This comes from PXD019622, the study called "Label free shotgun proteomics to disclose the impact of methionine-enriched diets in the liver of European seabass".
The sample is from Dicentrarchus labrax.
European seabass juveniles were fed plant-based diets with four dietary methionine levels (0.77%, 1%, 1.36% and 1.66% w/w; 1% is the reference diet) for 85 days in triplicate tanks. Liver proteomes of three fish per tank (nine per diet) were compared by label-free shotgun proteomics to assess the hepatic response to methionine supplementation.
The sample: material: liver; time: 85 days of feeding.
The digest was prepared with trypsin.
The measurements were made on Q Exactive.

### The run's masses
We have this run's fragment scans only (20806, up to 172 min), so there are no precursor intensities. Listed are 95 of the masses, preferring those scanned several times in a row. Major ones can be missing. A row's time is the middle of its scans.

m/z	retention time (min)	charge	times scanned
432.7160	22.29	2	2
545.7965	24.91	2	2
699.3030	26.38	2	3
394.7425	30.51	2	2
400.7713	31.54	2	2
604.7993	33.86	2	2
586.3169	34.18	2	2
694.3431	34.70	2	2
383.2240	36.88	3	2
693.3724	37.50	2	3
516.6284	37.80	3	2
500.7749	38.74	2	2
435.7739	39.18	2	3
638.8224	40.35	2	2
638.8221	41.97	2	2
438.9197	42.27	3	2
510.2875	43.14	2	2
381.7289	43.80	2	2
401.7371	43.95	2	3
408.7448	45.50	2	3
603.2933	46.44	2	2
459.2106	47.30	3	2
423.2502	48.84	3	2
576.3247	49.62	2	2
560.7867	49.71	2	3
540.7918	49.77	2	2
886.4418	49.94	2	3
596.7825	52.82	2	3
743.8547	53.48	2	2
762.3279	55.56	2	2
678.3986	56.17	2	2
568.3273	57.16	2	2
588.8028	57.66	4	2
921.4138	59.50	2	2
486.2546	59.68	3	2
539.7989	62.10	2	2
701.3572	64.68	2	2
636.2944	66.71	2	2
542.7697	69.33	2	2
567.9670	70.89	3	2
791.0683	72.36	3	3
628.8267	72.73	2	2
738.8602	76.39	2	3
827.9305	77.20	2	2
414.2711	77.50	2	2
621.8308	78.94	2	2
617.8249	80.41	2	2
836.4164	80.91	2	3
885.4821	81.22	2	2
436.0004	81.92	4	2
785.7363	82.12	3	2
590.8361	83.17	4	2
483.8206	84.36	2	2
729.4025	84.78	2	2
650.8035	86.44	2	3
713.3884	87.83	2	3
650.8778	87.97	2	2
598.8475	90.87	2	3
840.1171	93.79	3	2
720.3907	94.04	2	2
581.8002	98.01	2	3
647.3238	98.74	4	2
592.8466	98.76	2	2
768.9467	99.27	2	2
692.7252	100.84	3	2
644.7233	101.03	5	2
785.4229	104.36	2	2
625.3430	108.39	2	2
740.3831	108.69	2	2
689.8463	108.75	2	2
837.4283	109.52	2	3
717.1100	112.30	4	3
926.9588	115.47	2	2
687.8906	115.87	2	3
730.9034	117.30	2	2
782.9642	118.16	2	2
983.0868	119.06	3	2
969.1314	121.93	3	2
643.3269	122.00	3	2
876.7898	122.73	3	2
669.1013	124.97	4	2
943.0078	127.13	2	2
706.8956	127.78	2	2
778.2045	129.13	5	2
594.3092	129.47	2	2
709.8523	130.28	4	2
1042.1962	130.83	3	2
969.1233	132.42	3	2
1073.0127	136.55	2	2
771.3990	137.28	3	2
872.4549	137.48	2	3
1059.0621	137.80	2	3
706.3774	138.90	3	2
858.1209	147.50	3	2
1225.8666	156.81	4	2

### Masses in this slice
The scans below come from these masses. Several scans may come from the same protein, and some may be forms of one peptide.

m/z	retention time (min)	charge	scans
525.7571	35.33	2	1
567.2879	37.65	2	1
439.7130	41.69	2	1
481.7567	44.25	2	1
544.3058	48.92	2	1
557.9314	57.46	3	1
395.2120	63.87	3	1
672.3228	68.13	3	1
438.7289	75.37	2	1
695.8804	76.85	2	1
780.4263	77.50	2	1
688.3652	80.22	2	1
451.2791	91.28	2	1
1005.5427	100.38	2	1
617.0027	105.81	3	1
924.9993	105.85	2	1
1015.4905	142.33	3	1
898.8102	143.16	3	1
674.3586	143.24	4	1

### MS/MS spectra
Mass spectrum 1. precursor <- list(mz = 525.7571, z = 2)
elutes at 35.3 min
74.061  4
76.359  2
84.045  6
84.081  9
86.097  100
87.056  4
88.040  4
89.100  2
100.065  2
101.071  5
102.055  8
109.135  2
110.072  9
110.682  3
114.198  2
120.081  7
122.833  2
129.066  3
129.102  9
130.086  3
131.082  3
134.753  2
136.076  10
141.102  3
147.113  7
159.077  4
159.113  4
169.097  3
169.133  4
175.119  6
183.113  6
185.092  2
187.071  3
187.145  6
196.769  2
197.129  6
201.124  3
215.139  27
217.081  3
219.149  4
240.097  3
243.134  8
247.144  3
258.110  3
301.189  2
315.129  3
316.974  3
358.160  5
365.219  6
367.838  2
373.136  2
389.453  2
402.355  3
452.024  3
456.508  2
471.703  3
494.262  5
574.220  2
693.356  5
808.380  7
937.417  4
Peptide call: LEDAQEFAK - near certain, 99%
Peak labels:
- 84.045: E-H2O immonium
- 84.081: K-NH3 immonium
- 86.097: L/I immonium
- 88.040: D immonium
- 101.071: Q immonium
- 102.055: E immonium
- 120.081: F immonium
- 129.102: y1-H2O
- 130.086: y1-NH3
- 147.113: y1
- 159.077: int(DA-CO)
- 187.071: int(DA)
- 201.124: y2-NH3
- 215.139: a2
- 240.097: int(QE-H2O)
- 243.134: b2
- 258.110: int(QE)
- 315.129: int(DAQ)
- 358.160: b3
- 365.219: y3
- 494.262: y4
- 693.356: y6
- 808.380: y7
- 937.417: y8

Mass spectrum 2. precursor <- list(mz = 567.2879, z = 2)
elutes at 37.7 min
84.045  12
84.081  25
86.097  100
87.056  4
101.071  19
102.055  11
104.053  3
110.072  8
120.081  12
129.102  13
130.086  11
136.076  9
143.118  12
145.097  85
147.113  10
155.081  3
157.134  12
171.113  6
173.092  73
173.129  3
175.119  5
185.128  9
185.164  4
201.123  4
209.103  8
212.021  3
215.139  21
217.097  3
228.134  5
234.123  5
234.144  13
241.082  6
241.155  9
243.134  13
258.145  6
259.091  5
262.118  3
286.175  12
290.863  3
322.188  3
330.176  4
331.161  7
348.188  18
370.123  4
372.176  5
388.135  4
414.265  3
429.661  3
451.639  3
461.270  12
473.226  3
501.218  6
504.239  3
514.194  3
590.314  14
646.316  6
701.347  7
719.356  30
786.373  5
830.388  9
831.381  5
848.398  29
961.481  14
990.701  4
Peptide call: TALEEEINSK - near certain, 99%
Peak labels:
- 84.045: E-H2O immonium
- 84.081: K-NH3 immonium
- 86.097: L/I immonium
- 87.056: N immonium
- 102.055: E immonium
- 129.102: y1-H2O
- 130.086: y1-NH3
- 145.097: a2
- 147.113: y1
- 155.081: b2-H2O
- 157.134: int(AL-CO)
- 173.092: b2
- 185.128: int(AL)
- 215.139: int(LE-CO)
- 228.134: int(IN)
- 234.144: y2
- 241.082: int(EE-H2O)
- 243.134: int(LE)
- 259.091: int(EE)
- 286.175: b3
- 330.176: y3-H2O
- 331.161: y3-NH3
- 348.188: y3
- 370.123: int(EEE-H2O)
- 372.176: int(LEE)
- 388.135: int(EEE)
- 461.270: y4
- 501.218: int(LEEE)
- 590.314: y5
- 701.347: y6-H2O
- 719.356: y6
- 830.388: y7-H2O
- 848.398: y7
- 961.481: y8

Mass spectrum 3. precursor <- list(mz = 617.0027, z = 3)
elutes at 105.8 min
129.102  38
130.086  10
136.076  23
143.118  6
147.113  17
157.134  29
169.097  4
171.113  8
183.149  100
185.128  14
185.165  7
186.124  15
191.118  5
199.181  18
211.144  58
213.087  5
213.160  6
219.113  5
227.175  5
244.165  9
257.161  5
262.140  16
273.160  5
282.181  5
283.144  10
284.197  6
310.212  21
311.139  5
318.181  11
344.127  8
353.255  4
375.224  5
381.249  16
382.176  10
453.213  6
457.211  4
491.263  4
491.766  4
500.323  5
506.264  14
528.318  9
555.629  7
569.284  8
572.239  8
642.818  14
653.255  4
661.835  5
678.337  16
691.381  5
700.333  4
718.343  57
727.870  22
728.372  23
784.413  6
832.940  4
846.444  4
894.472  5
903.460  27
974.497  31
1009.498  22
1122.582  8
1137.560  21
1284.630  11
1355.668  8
Peptide call: LAPIVAFYAGKPDMLDK - near certain, 99%
Peak labels:
- 129.102: y1-H2O
- 130.086: y1-NH3
- 136.076: Y immonium
- 143.118: int(VA-CO)
- 147.113: y1
- 157.134: a2
- 169.097: int(AP)
- 171.113: int(VA)
- 183.149: int(PI-CO)
- 185.128: b2
- 185.165: int(IV-CO)
- 186.124: int(GK)
- 191.118: int(AF-CO)
- 211.144: int(PI)
- 213.087: int(PD)
- 213.160: int(IV)
- 219.113: int(AF)
- 257.161: int(AGK)
- 262.140: y2
- 282.181: b3
- 283.144: int(FY-CO)
- 284.197: int(IVA)
- 310.212: int(PIV)
- 311.139: int(FY)
- 318.181: int(VAF)
- 344.127: int(PDM)
- 375.224: y3
- 381.249: int(APIV)
- 382.176: int(AFY)
- 453.213: int(AFYA)
- 457.211: int(PDML)
- 506.264: y4
- 528.318: int(PIVAF)
- 555.629: y15 3+
- 569.284: y10 2+
- 572.239: int(PDMLD)
- 642.818: y11 2+
- 678.337: y12 2+
- 691.381: int(PIVAFY)
- 700.333: y6-H2O
- 718.343: y6
- 727.870: y13 2+
- 728.372: y13 2+ M+1
- 784.413: y14 2+
- 832.940: y15 2+
- 846.444: y7
- 903.460: y8
- 974.497: y9
- 1137.560: y10
- 1284.630: y11
- 1355.668: y12

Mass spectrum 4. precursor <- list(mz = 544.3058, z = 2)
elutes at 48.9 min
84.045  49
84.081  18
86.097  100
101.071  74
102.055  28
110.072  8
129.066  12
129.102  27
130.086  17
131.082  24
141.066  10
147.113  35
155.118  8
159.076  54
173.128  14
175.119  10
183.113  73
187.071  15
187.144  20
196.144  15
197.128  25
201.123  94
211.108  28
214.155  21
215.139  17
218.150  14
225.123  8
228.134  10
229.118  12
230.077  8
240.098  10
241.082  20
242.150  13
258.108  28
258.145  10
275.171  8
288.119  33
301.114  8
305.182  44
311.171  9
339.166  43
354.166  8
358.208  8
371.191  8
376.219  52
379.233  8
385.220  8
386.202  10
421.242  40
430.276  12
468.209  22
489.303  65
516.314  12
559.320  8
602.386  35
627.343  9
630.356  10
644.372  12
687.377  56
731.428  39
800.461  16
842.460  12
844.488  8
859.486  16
Peptide call: EVQEILASAK - near certain, 99%
Peak labels:
- 84.045: E-H2O immonium
- 84.081: K-NH3 immonium
- 86.097: L/I immonium
- 101.071: Q immonium
- 102.055: a1
- 129.102: y1-H2O
- 130.086: y1-NH3
- 147.113: y1
- 201.123: a2
- 211.108: b2-H2O
- 218.150: y2
- 228.134: int(VQ)
- 229.118: b2
- 240.098: int(QE-H2O)
- 258.108: int(QE)
- 305.182: y3
- 339.166: b3-H2O
- 358.208: y4-H2O
- 371.191: int(QEI)
- 376.219: y4
- 421.242: y8-H2O 2+
- 468.209: b4-H2O
- 489.303: y5
- 602.386: y6
- 731.428: y7
- 842.460: y8-NH3
- 859.486: y8
Likely co-fragmented peptide: SAEIGAEALAR, 2+, precursor 544.29. Ions: b2 159.076, y1 175.119, b3 288.119, y4 430.276, y5 559.320, y6 630.356, y7 687.377, y8 800.461

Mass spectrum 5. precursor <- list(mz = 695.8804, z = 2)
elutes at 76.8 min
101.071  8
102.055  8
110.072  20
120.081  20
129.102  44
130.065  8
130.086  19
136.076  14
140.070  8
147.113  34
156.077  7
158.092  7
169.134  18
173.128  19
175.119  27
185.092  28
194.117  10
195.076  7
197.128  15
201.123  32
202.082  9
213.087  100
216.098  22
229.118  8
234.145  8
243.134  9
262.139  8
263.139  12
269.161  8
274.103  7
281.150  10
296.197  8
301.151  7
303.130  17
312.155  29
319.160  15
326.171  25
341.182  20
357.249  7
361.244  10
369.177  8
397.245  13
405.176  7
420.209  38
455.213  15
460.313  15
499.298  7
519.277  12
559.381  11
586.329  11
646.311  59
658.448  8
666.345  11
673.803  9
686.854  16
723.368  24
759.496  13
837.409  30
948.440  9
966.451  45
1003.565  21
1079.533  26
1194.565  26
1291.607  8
Peptide call: ETGVDETVVVTLK selected as M+1 - near certain, 99%
Peak labels:
- 102.055: a1
- 129.102: y1-H2O
- 130.086: y1-NH3
- 147.113: y1
- 213.087: b2-H2O
- 361.244: y3
- 369.177: b4-H2O
- 460.313: y4
- 559.381: y5
- 658.448: y6
- 759.496: y7
- 1003.565: y9

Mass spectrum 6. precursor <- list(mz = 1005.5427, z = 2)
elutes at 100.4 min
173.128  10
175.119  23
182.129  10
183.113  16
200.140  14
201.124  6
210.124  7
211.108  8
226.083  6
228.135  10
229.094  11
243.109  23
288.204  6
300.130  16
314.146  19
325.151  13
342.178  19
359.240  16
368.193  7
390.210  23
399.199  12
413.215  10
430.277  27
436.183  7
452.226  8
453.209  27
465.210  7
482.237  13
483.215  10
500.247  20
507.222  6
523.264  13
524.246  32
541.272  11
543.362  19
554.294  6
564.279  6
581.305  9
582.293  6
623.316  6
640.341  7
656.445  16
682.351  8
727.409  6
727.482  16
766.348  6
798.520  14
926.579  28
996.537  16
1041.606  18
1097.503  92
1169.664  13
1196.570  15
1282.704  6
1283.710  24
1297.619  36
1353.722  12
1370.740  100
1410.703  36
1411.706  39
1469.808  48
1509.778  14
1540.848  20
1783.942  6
Peptide call: QVNQAVSNQDQAALLAALR - near certain, 99%
Peak labels:
- 175.119: y1
- 200.140: a2
- 210.124: b2-H2O
- 211.108: b2-NH3
- 228.135: b2
- 243.109: int(NQ)
- 288.204: y2
- 314.146: int(NQA)
- 325.151: b3-NH3
- 342.178: b3
- 359.240: y3
- 413.215: int(VNQA)
- 430.277: y4
- 452.226: b4-H2O
- 453.209: b4-NH3
- 523.264: b5-H2O
- 524.246: b5-NH3
- 541.272: b5
- 543.362: y5
- 623.316: b6-NH3
- 640.341: b6
- 656.445: y6
- 727.482: y7
- 798.520: y8
- 926.579: y9
- 996.537: p-H2O 2+
- 1041.606: y10
- 1169.664: y11
- 1283.710: y12
- 1353.722: y13-NH3
- 1370.740: y13
- 1469.808: y14
- 1540.848: y15

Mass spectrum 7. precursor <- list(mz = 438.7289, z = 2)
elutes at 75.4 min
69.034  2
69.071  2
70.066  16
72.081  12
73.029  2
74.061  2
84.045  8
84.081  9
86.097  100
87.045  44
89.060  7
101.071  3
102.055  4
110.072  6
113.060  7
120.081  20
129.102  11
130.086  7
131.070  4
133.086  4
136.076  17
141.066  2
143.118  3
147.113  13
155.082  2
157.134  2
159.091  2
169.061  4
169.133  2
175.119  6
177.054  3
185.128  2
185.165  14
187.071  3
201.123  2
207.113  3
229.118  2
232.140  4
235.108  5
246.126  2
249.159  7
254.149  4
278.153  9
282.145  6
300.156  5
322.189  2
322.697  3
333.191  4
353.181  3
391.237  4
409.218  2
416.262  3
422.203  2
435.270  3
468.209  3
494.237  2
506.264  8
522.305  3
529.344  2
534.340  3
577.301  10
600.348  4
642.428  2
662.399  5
Peptide call: EGLADIMK - near certain, 99%
Peak labels:
- 84.045: E-H2O immonium
- 84.081: K-NH3 immonium
- 86.097: L/I immonium
- 102.055: a1
- 129.102: y1-H2O
- 130.086: y1-NH3
- 147.113: y1
- 169.061: b2-H2O
- 187.071: b2
- 278.153: y2
- 282.145: b3-H2O
- 300.156: b3
- 353.181: b4-H2O
- 391.237: y3
- 468.209: b5-H2O
- 506.264: y4
- 577.301: y5

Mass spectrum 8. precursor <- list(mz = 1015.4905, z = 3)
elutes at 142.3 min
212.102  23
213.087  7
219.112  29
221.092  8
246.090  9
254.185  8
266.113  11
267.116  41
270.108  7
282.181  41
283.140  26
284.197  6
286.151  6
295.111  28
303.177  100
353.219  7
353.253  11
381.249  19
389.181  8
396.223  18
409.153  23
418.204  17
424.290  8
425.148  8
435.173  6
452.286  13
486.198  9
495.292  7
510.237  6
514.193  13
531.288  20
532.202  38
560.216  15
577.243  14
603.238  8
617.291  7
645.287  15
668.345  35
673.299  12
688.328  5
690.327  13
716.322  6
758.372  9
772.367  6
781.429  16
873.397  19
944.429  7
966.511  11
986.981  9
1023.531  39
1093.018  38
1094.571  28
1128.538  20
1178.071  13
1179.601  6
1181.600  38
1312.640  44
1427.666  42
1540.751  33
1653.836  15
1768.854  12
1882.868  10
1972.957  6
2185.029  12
Peptide call: YMNPAIVAPDGFDIIDMSAGGQLHLDQR - near certain, 99%
Peak labels:
- 212.102: int(NP)
- 213.087: int(PD)
- 246.090: int(MN)
- 267.116: a2
- 270.108: int(PDG)
- 282.181: int(PAI)
- 283.140: int(NPA)
- 284.197: int(AIV)
- 286.151: y2-NH3
- 295.111: b2
- 303.177: y2
- 381.249: int(PAIV)
- 396.223: int(NPAI)
- 409.153: b3
- 418.204: y3
- 452.286: int(PAIVA)
- 531.288: y4
- 532.202: int(PDGFD)
- 560.216: b5-NH3
- 577.243: b5
- 645.287: int(PDGFDI)
- 668.345: y5
- 673.299: b6-NH3
- 690.327: b6
- 772.367: b7-NH3
- 781.429: y6
- 966.511: y8
- 986.981: y18 2+
- 1023.531: y9
- 1093.018: y20 2+
- 1094.571: y10
- 1128.538: y21 2+
- 1178.071: y22 2+
- 1181.600: y11
- 1312.640: y12
- 1427.666: y13
- 1540.751: y14
- 1653.836: y15
- 1768.854: y16
- 1972.957: y18
- 2185.029: y20

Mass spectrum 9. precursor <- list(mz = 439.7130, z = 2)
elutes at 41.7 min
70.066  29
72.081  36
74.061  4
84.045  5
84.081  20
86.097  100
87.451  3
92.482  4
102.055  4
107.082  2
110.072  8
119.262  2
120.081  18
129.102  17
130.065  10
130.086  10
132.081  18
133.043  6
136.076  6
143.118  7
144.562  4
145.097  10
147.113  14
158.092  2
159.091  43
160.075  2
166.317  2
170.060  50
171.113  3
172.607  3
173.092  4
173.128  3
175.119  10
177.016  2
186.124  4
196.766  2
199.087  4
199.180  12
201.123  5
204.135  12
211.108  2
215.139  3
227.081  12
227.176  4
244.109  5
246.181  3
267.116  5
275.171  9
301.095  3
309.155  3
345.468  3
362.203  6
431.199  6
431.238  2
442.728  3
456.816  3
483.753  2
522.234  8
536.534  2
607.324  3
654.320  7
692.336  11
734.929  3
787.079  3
Peptide call: WGIC[Carbamidomethyl]SAGK - near certain, 99%
Peak labels:
- 84.081: K-NH3 immonium
- 86.097: L/I immonium
- 129.102: y1-H2O
- 130.086: y1-NH3
- 133.043: C(cam) immonium
- 147.113: y1
- 159.091: W immonium
- 173.092: y4-NH3 2+
- 186.124: y2-H2O
- 204.135: y2
- 244.109: b2
- 275.171: y3
- 309.155: y6-H2O 2+
- 362.203: y4
- 431.199: p-NH3 2+
- 522.234: y5
- 692.336: y7

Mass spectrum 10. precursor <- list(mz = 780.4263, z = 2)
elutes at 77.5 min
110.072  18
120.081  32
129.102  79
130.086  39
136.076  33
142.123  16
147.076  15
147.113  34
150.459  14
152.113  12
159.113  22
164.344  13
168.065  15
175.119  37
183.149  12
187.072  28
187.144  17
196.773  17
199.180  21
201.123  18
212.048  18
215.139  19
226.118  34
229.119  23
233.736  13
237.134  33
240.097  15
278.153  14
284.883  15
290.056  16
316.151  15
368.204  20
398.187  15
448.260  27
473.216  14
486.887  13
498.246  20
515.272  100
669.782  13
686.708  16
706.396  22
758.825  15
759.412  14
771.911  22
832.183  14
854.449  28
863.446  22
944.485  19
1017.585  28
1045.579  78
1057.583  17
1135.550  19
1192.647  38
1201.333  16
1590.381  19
Peptide call: GGPRPQLPIEGPWR - very likely, 90%
Peak labels:
- 175.119: y1
- 368.204: b4
- 498.246: y4-NH3
- 515.272: y4
- 706.396: b7
- 771.911: p-NH3 2+
- 854.449: y7
- 1017.585: a10
- 1045.579: b10
- 1192.647: y10

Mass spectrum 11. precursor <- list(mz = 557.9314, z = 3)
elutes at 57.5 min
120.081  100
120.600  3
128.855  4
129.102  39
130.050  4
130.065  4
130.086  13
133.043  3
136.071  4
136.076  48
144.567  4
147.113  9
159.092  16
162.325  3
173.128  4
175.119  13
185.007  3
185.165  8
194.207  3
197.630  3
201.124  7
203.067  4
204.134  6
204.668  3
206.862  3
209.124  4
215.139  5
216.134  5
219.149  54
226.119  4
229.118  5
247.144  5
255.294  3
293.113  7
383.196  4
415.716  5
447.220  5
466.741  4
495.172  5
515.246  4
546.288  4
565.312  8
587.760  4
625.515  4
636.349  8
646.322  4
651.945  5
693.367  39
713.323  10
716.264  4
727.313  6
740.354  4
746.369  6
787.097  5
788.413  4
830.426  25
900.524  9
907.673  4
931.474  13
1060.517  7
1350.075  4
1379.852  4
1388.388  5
Peptide call: FVSDYETHGAGFSVR - near certain, 99%
Peak labels:
- 120.081: F immonium
- 136.076: Y immonium
- 175.119: y1
- 203.067: int(SD)
- 219.149: a2
- 247.144: b2
- 293.113: int(YE)
- 415.716: y8 2+
- 495.172: int(SDYE)
- 565.312: y5
- 636.349: y6
- 693.367: y7
- 713.323: y13 2+
- 830.426: y8
- 931.474: y9
- 1060.517: y10

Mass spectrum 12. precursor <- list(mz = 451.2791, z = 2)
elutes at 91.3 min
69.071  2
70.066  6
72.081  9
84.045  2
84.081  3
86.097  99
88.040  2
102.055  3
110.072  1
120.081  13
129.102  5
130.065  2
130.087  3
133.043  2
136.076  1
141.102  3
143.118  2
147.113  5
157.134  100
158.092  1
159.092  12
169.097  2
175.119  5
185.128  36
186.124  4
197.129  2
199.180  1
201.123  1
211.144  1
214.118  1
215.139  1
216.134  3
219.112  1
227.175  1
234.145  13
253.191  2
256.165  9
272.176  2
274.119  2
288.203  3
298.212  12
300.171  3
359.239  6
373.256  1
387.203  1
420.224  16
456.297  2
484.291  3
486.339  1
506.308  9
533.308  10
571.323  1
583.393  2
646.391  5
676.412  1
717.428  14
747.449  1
Peptide call: AIALLWSK - near certain, 99%
Peak labels:
- 84.081: K-NH3 immonium
- 86.097: L/I immonium
- 129.102: y1-H2O
- 130.087: y1-NH3
- 147.113: y1
- 157.134: a2
- 159.092: W immonium
- 185.128: b2
- 199.180: int(LL-CO)
- 216.134: y2-H2O
- 227.175: int(LL)
- 234.145: y2
- 256.165: b3
- 272.176: int(LW-CO)
- 274.119: int(WS)
- 298.212: int(IAL)
- 300.171: int(LW)
- 387.203: int(LWS)
- 420.224: y3
- 484.291: int(ALLW)
- 533.308: y4
- 646.391: y5
- 717.428: y6
Likely co-fragmented peptide: NVC[Carbamidomethyl]TEAGLFAIR, 3+, precursor 450.90. Ions: y1 175.119, b2 214.118, y2 288.203, y3 359.239, y4 506.308, y6 676.412, y7 747.449

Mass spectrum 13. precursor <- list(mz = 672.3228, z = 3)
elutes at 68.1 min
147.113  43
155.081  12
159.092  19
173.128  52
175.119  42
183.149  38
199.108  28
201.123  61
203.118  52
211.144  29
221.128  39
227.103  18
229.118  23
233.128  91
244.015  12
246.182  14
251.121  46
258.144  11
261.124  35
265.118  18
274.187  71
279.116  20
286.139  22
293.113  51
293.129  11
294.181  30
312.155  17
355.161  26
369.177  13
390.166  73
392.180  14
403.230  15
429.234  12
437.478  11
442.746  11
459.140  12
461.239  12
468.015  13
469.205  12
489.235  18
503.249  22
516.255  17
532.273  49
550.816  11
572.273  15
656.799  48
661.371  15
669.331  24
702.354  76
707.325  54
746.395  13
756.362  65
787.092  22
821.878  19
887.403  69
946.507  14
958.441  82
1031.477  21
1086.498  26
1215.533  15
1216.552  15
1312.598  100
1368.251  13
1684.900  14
Peptide call: LPYEVTPEQAMSHEEVR - near certain, 99%
Peak labels:
- 175.119: y1
- 183.149: a2
- 211.144: b2
- 274.187: y2
- 355.161: int(PEQ)
- 390.166: int(PYE)
- 392.180: int(YEV)
- 403.230: y3
- 489.235: int(PYEV)
- 503.249: b4
- 532.273: y4
- 656.799: y11 2+
- 669.331: y5
- 707.325: y12 2+
- 756.362: y6
- 887.403: y7
- 958.441: y8
- 1086.498: y9
- 1215.533: y10
- 1312.598: y11

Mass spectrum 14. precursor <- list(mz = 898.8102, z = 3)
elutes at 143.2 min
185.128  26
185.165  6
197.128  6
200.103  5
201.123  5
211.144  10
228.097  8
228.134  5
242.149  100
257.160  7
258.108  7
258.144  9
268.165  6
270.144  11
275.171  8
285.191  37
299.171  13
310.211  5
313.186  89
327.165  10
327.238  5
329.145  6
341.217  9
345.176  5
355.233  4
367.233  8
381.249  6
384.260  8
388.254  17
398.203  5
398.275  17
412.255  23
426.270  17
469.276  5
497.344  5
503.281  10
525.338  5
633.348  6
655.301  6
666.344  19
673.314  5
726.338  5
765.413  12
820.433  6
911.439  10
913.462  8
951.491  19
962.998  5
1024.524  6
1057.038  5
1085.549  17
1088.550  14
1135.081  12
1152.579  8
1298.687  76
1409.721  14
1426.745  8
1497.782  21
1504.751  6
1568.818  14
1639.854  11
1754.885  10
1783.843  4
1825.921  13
Peptide call: AIGAIVGSTVADAAAQPLHWVYDLQK - near certain, 99%
Peak labels:
- 185.128: b2
- 200.103: int(AQ)
- 201.123: int(TV)
- 211.144: int(PL)
- 242.149: b3
- 257.160: y2-H2O
- 258.108: int(ADA)
- 258.144: y2-NH3
- 275.171: y2
- 285.191: a4
- 313.186: b4
- 329.145: int(ADAA)
- 341.217: int(GAIV)
- 345.176: int(VGST)
- 355.233: int(IGAI)
- 388.254: y3
- 398.275: a5
- 426.270: b5
- 497.344: a6
- 503.281: y4
- 525.338: b6
- 633.348: int(PLHWV)
- 666.344: y5
- 765.413: y6
- 820.433: y14 2+
- 913.462: y16 2+
- 951.491: y7
- 962.998: y17 2+
- 1057.038: y19 2+
- 1085.549: y20 2+
- 1088.550: y8
- 1135.081: y21 2+
- 1298.687: y10
- 1409.721: y11-NH3
- 1426.745: y11
- 1497.782: y12
- 1568.818: y13
- 1639.854: y14
- 1754.885: y15
- 1825.921: y16

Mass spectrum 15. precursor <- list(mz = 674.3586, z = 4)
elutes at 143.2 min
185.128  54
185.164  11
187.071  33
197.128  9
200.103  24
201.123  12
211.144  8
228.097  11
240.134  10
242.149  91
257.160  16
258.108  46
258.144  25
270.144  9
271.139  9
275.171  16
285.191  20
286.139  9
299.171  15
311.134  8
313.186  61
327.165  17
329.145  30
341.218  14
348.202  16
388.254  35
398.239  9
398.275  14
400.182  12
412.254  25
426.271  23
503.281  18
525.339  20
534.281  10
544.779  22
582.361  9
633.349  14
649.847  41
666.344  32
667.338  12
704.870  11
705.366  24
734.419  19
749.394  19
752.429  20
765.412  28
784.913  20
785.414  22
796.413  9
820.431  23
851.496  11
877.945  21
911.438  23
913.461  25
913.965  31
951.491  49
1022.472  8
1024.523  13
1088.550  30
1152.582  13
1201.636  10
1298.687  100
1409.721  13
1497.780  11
The same neutral mass as scan 14, in a different charge state and at about the same time. Shared peaks include scan 14's y5, y6, y7, y8, y10, y12, y14 2+ and y16 2+.
Peptide call: AIGAIVGSTVADAAAQPLHWVYDLQK - near certain, 99%
Peak labels:
- 185.128: b2
- 187.071: int(AD)
- 200.103: int(AQ)
- 201.123: int(TV)
- 211.144: int(PL)
- 242.149: b3
- 257.160: y2-H2O
- 258.108: int(ADA)
- 258.144: y2-NH3
- 271.139: int(AAQ)
- 275.171: y2
- 285.191: a4
- 286.139: int(VAD)
- 313.186: b4
- 329.145: int(ADAA)
- 341.218: int(GAIV)
- 348.202: int(PLH)
- 388.254: y3
- 398.275: a5
- 426.271: b5
- 503.281: y4
- 525.339: b6
- 534.281: int(PLHW)
- 544.779: y8 2+
- 582.361: b7
- 633.349: int(PLHWV)
- 649.847: y10 2+
- 666.344: y5
- 704.870: y11-H2O 2+
- 705.366: y11-NH3 2+
- 749.394: y12 2+
- 752.429: b9-H2O
- 765.412: y6
- 784.913: y13 2+
- 785.414: y13 2+ M+1
- 796.413: int(PLHWVY)
- 820.431: y14 2+
- 851.496: b10-H2O
- 877.945: y15 2+
- 913.461: y16 2+
- 913.965: y16 2+ M+1
- 951.491: y7
- 1088.550: y8
- 1201.636: y9
- 1298.687: y10
- 1409.721: y11-NH3
- 1497.780: y12

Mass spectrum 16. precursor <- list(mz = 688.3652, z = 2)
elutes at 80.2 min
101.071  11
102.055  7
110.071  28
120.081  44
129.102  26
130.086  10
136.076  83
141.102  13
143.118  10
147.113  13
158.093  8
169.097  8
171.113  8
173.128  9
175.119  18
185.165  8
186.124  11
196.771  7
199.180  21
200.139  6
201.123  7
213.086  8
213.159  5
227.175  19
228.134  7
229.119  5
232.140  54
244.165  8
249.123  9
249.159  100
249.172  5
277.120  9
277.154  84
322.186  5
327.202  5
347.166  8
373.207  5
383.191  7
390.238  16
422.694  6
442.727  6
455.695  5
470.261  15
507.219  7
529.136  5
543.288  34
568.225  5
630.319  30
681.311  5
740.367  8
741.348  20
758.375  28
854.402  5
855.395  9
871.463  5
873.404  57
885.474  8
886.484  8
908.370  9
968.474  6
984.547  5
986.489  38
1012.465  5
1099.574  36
Peptide call: YIILDQSPVDGR - near certain, 99%
Peak labels:
- 101.071: Q immonium
- 136.076: Y immonium
- 158.093: y1-NH3
- 175.119: y1
- 199.180: int(II-CO)
- 201.123: int(LD-CO)
- 227.175: int(II)
- 229.119: int(LD)
- 232.140: y2
- 249.159: a2
- 277.154: b2
- 347.166: y3
- 390.238: b3
- 470.261: int(ILDQ)
- 543.288: y5
- 630.319: y6
- 740.367: y7-H2O
- 741.348: y7-NH3
- 758.375: y7
- 855.395: y8-H2O
- 873.404: y8
- 968.474: y9-H2O
- 986.489: y9
- 1099.574: y10

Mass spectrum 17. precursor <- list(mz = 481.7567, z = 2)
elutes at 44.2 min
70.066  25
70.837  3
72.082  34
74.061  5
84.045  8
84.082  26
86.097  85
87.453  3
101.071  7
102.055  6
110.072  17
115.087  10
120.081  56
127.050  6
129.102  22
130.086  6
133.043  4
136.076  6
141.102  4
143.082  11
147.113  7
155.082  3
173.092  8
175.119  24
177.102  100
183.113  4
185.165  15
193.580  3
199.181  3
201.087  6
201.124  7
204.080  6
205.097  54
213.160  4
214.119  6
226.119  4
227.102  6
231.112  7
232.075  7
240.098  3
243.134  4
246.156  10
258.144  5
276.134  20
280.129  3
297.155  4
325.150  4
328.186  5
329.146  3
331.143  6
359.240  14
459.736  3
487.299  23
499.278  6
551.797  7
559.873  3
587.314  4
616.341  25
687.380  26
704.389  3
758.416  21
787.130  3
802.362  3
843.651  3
Peptide call: GFAAEQLAR - near certain, 99%
Peak labels:
- 84.045: E-H2O immonium
- 86.097: L/I immonium
- 101.071: Q immonium
- 102.055: E immonium
- 115.087: int(AA-CO)
- 120.081: F immonium
- 143.082: int(AA)
- 173.092: int(AE-CO)
- 175.119: y1
- 177.102: a2
- 201.087: int(AE)
- 205.097: b2
- 246.156: y2
- 276.134: b3
- 329.146: int(AEQ)
- 359.240: y3
- 487.299: y4
- 616.341: y5
- 687.380: y6
- 758.416: y7

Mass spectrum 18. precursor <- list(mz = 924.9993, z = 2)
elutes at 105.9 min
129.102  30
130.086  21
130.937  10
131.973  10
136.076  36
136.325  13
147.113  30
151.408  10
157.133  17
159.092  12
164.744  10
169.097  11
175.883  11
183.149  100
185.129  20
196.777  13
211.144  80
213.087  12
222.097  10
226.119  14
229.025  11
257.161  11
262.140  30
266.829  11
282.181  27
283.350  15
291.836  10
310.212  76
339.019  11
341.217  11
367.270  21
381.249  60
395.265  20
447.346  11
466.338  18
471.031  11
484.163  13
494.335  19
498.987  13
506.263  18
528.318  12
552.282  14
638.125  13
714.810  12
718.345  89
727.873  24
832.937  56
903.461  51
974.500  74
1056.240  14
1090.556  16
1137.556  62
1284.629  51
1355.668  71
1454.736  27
Same neutral mass as scan 3, at another charge and at about the same time. Recurring here: that scan's y6, y8, y9, y10, y11, y12, y13 2+ and y15 2+.
Peptide call: LAPIVAFYAGKPDMLDK - near certain, 99%
Peak labels:
- 129.102: y1-H2O
- 130.086: y1-NH3
- 136.076: Y immonium
- 147.113: y1
- 157.133: a2
- 169.097: int(AP)
- 183.149: int(PI-CO)
- 185.129: b2
- 211.144: int(PI)
- 213.087: int(PD)
- 257.161: int(AGK)
- 262.140: y2
- 282.181: b3
- 310.212: int(PIV)
- 367.270: a4
- 381.249: int(APIV)
- 395.265: b4
- 466.338: a5
- 494.335: b5
- 506.263: y4
- 528.318: int(PIVAF)
- 718.345: y6
- 727.873: y13 2+
- 832.937: y15 2+
- 903.461: y8
- 974.500: y9
- 1137.556: y10
- 1284.629: y11
- 1355.668: y12
- 1454.736: y13

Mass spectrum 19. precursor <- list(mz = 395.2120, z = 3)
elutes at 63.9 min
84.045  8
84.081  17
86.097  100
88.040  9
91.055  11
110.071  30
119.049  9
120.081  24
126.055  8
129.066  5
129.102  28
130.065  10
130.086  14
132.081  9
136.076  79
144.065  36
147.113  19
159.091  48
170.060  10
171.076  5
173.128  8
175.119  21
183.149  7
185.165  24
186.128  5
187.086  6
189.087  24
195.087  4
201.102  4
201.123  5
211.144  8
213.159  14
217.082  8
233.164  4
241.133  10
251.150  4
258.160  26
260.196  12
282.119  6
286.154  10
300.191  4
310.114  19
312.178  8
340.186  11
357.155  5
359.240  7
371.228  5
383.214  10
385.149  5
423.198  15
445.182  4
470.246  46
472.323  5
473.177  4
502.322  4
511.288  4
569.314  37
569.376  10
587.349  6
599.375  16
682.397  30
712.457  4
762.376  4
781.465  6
Peptide call: DTWVLVSAHR - near certain, 99%
Peak labels:
- 86.097: L/I immonium
- 88.040: a1
- 110.071: H immonium
- 159.091: W immonium
- 175.119: y1
- 189.087: a2
- 217.082: b2
- 300.191: int(LVS)
- 312.178: y2
- 371.228: int(LVSA)
- 383.214: y3
- 385.149: b3-H2O
- 470.246: y4
- 569.314: y5
- 682.397: y6
- 781.465: y7

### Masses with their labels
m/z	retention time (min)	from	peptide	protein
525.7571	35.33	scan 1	LEDAQEFAK	dhdh.2
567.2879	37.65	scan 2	TALEEEINSK	iqgap2
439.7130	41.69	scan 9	WGIC[Carbamidomethyl]SAGK	dhdh.2
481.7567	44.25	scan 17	GFAAEQLAR	Dolichyl-diphosphooligosaccharide--protein glycosyltransferase subunit MAGT1 (A0A8C4HUA2)
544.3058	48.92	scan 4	EVQEILASAK	dhdh.2
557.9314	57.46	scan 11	FVSDYETHGAGFSVR	Neuropilin (A0A8C4HSJ4)
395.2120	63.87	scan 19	DTWVLVSAHR	galt
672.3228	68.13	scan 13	LPYEVTPEQAMSHEEVR	iqgap2
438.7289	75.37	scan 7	EGLADIMK	galt
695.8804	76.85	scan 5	ETGVDETVVVTLK selected as M+1	dhdh.2
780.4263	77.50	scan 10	GGPRPQLPIEGPWR	Crystallin J1C (A0A8C4I4B9)
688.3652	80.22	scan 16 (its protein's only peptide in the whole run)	YIILDQSPVDGR	TBC1 domain family member 15 (A0A8C4I7T9) (rests on one peptide)
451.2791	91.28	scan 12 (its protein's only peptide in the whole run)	AIALLWSK	Succinate dehydrogenase [ubiquinone] cytochrome b small subunit (A0A8P4G083) (rests on one peptide)
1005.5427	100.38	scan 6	QVNQAVSNQDQAALLAALR	iqgap2
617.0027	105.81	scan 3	LAPIVAFYAGKPDMLDK	Crystallin J1C (A0A8C4I4B9)
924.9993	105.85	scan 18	LAPIVAFYAGKPDMLDK	Crystallin J1C (A0A8C4I4B9)
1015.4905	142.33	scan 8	YMNPAIVAPDGFDIIDMSAGGQLHLDQR	iqgap2
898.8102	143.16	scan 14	AIGAIVGSTVADAAAQPLHWVYDLQK	Crystallin J1C (A0A8C4I4B9)
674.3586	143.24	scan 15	AIGAIVGSTVADAAAQPLHWVYDLQK	Crystallin J1C (A0A8C4I4B9)

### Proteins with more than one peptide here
- Scans 1, 4, 5 and 9: 4 peptides of Trans-1,2-dihydrobenzene-1,2-diol dehydrogenase (dhdh.2, A0A8P4K8B3). These scans cover residues 5-12, 39-47, 105-114 and 205-217 of its 334 residues.
- Scans 2, 6, 8 and 13: 4 peptides of IQ motif containing GTPase activating protein 2 (iqgap2, A0A8C4IQQ0). These scans cover residues 309-327, 1035-1044, 1119-1135 and 1202-1229 of its 1664 residues.
- Scans 3, 10, 14, 15 and 18: 3 peptides of Crystallin J1C (A0A8C4I4B9). These scans cover residues 9-34, 114-127 and 159-175 of its 315 residues.
- Scans 7 and 19: 2 peptides of Galactose-1-phosphate uridylyltransferase (galt, A0A8P4GG93). These scans cover residues 23-32 and 257-264 of its 423 residues.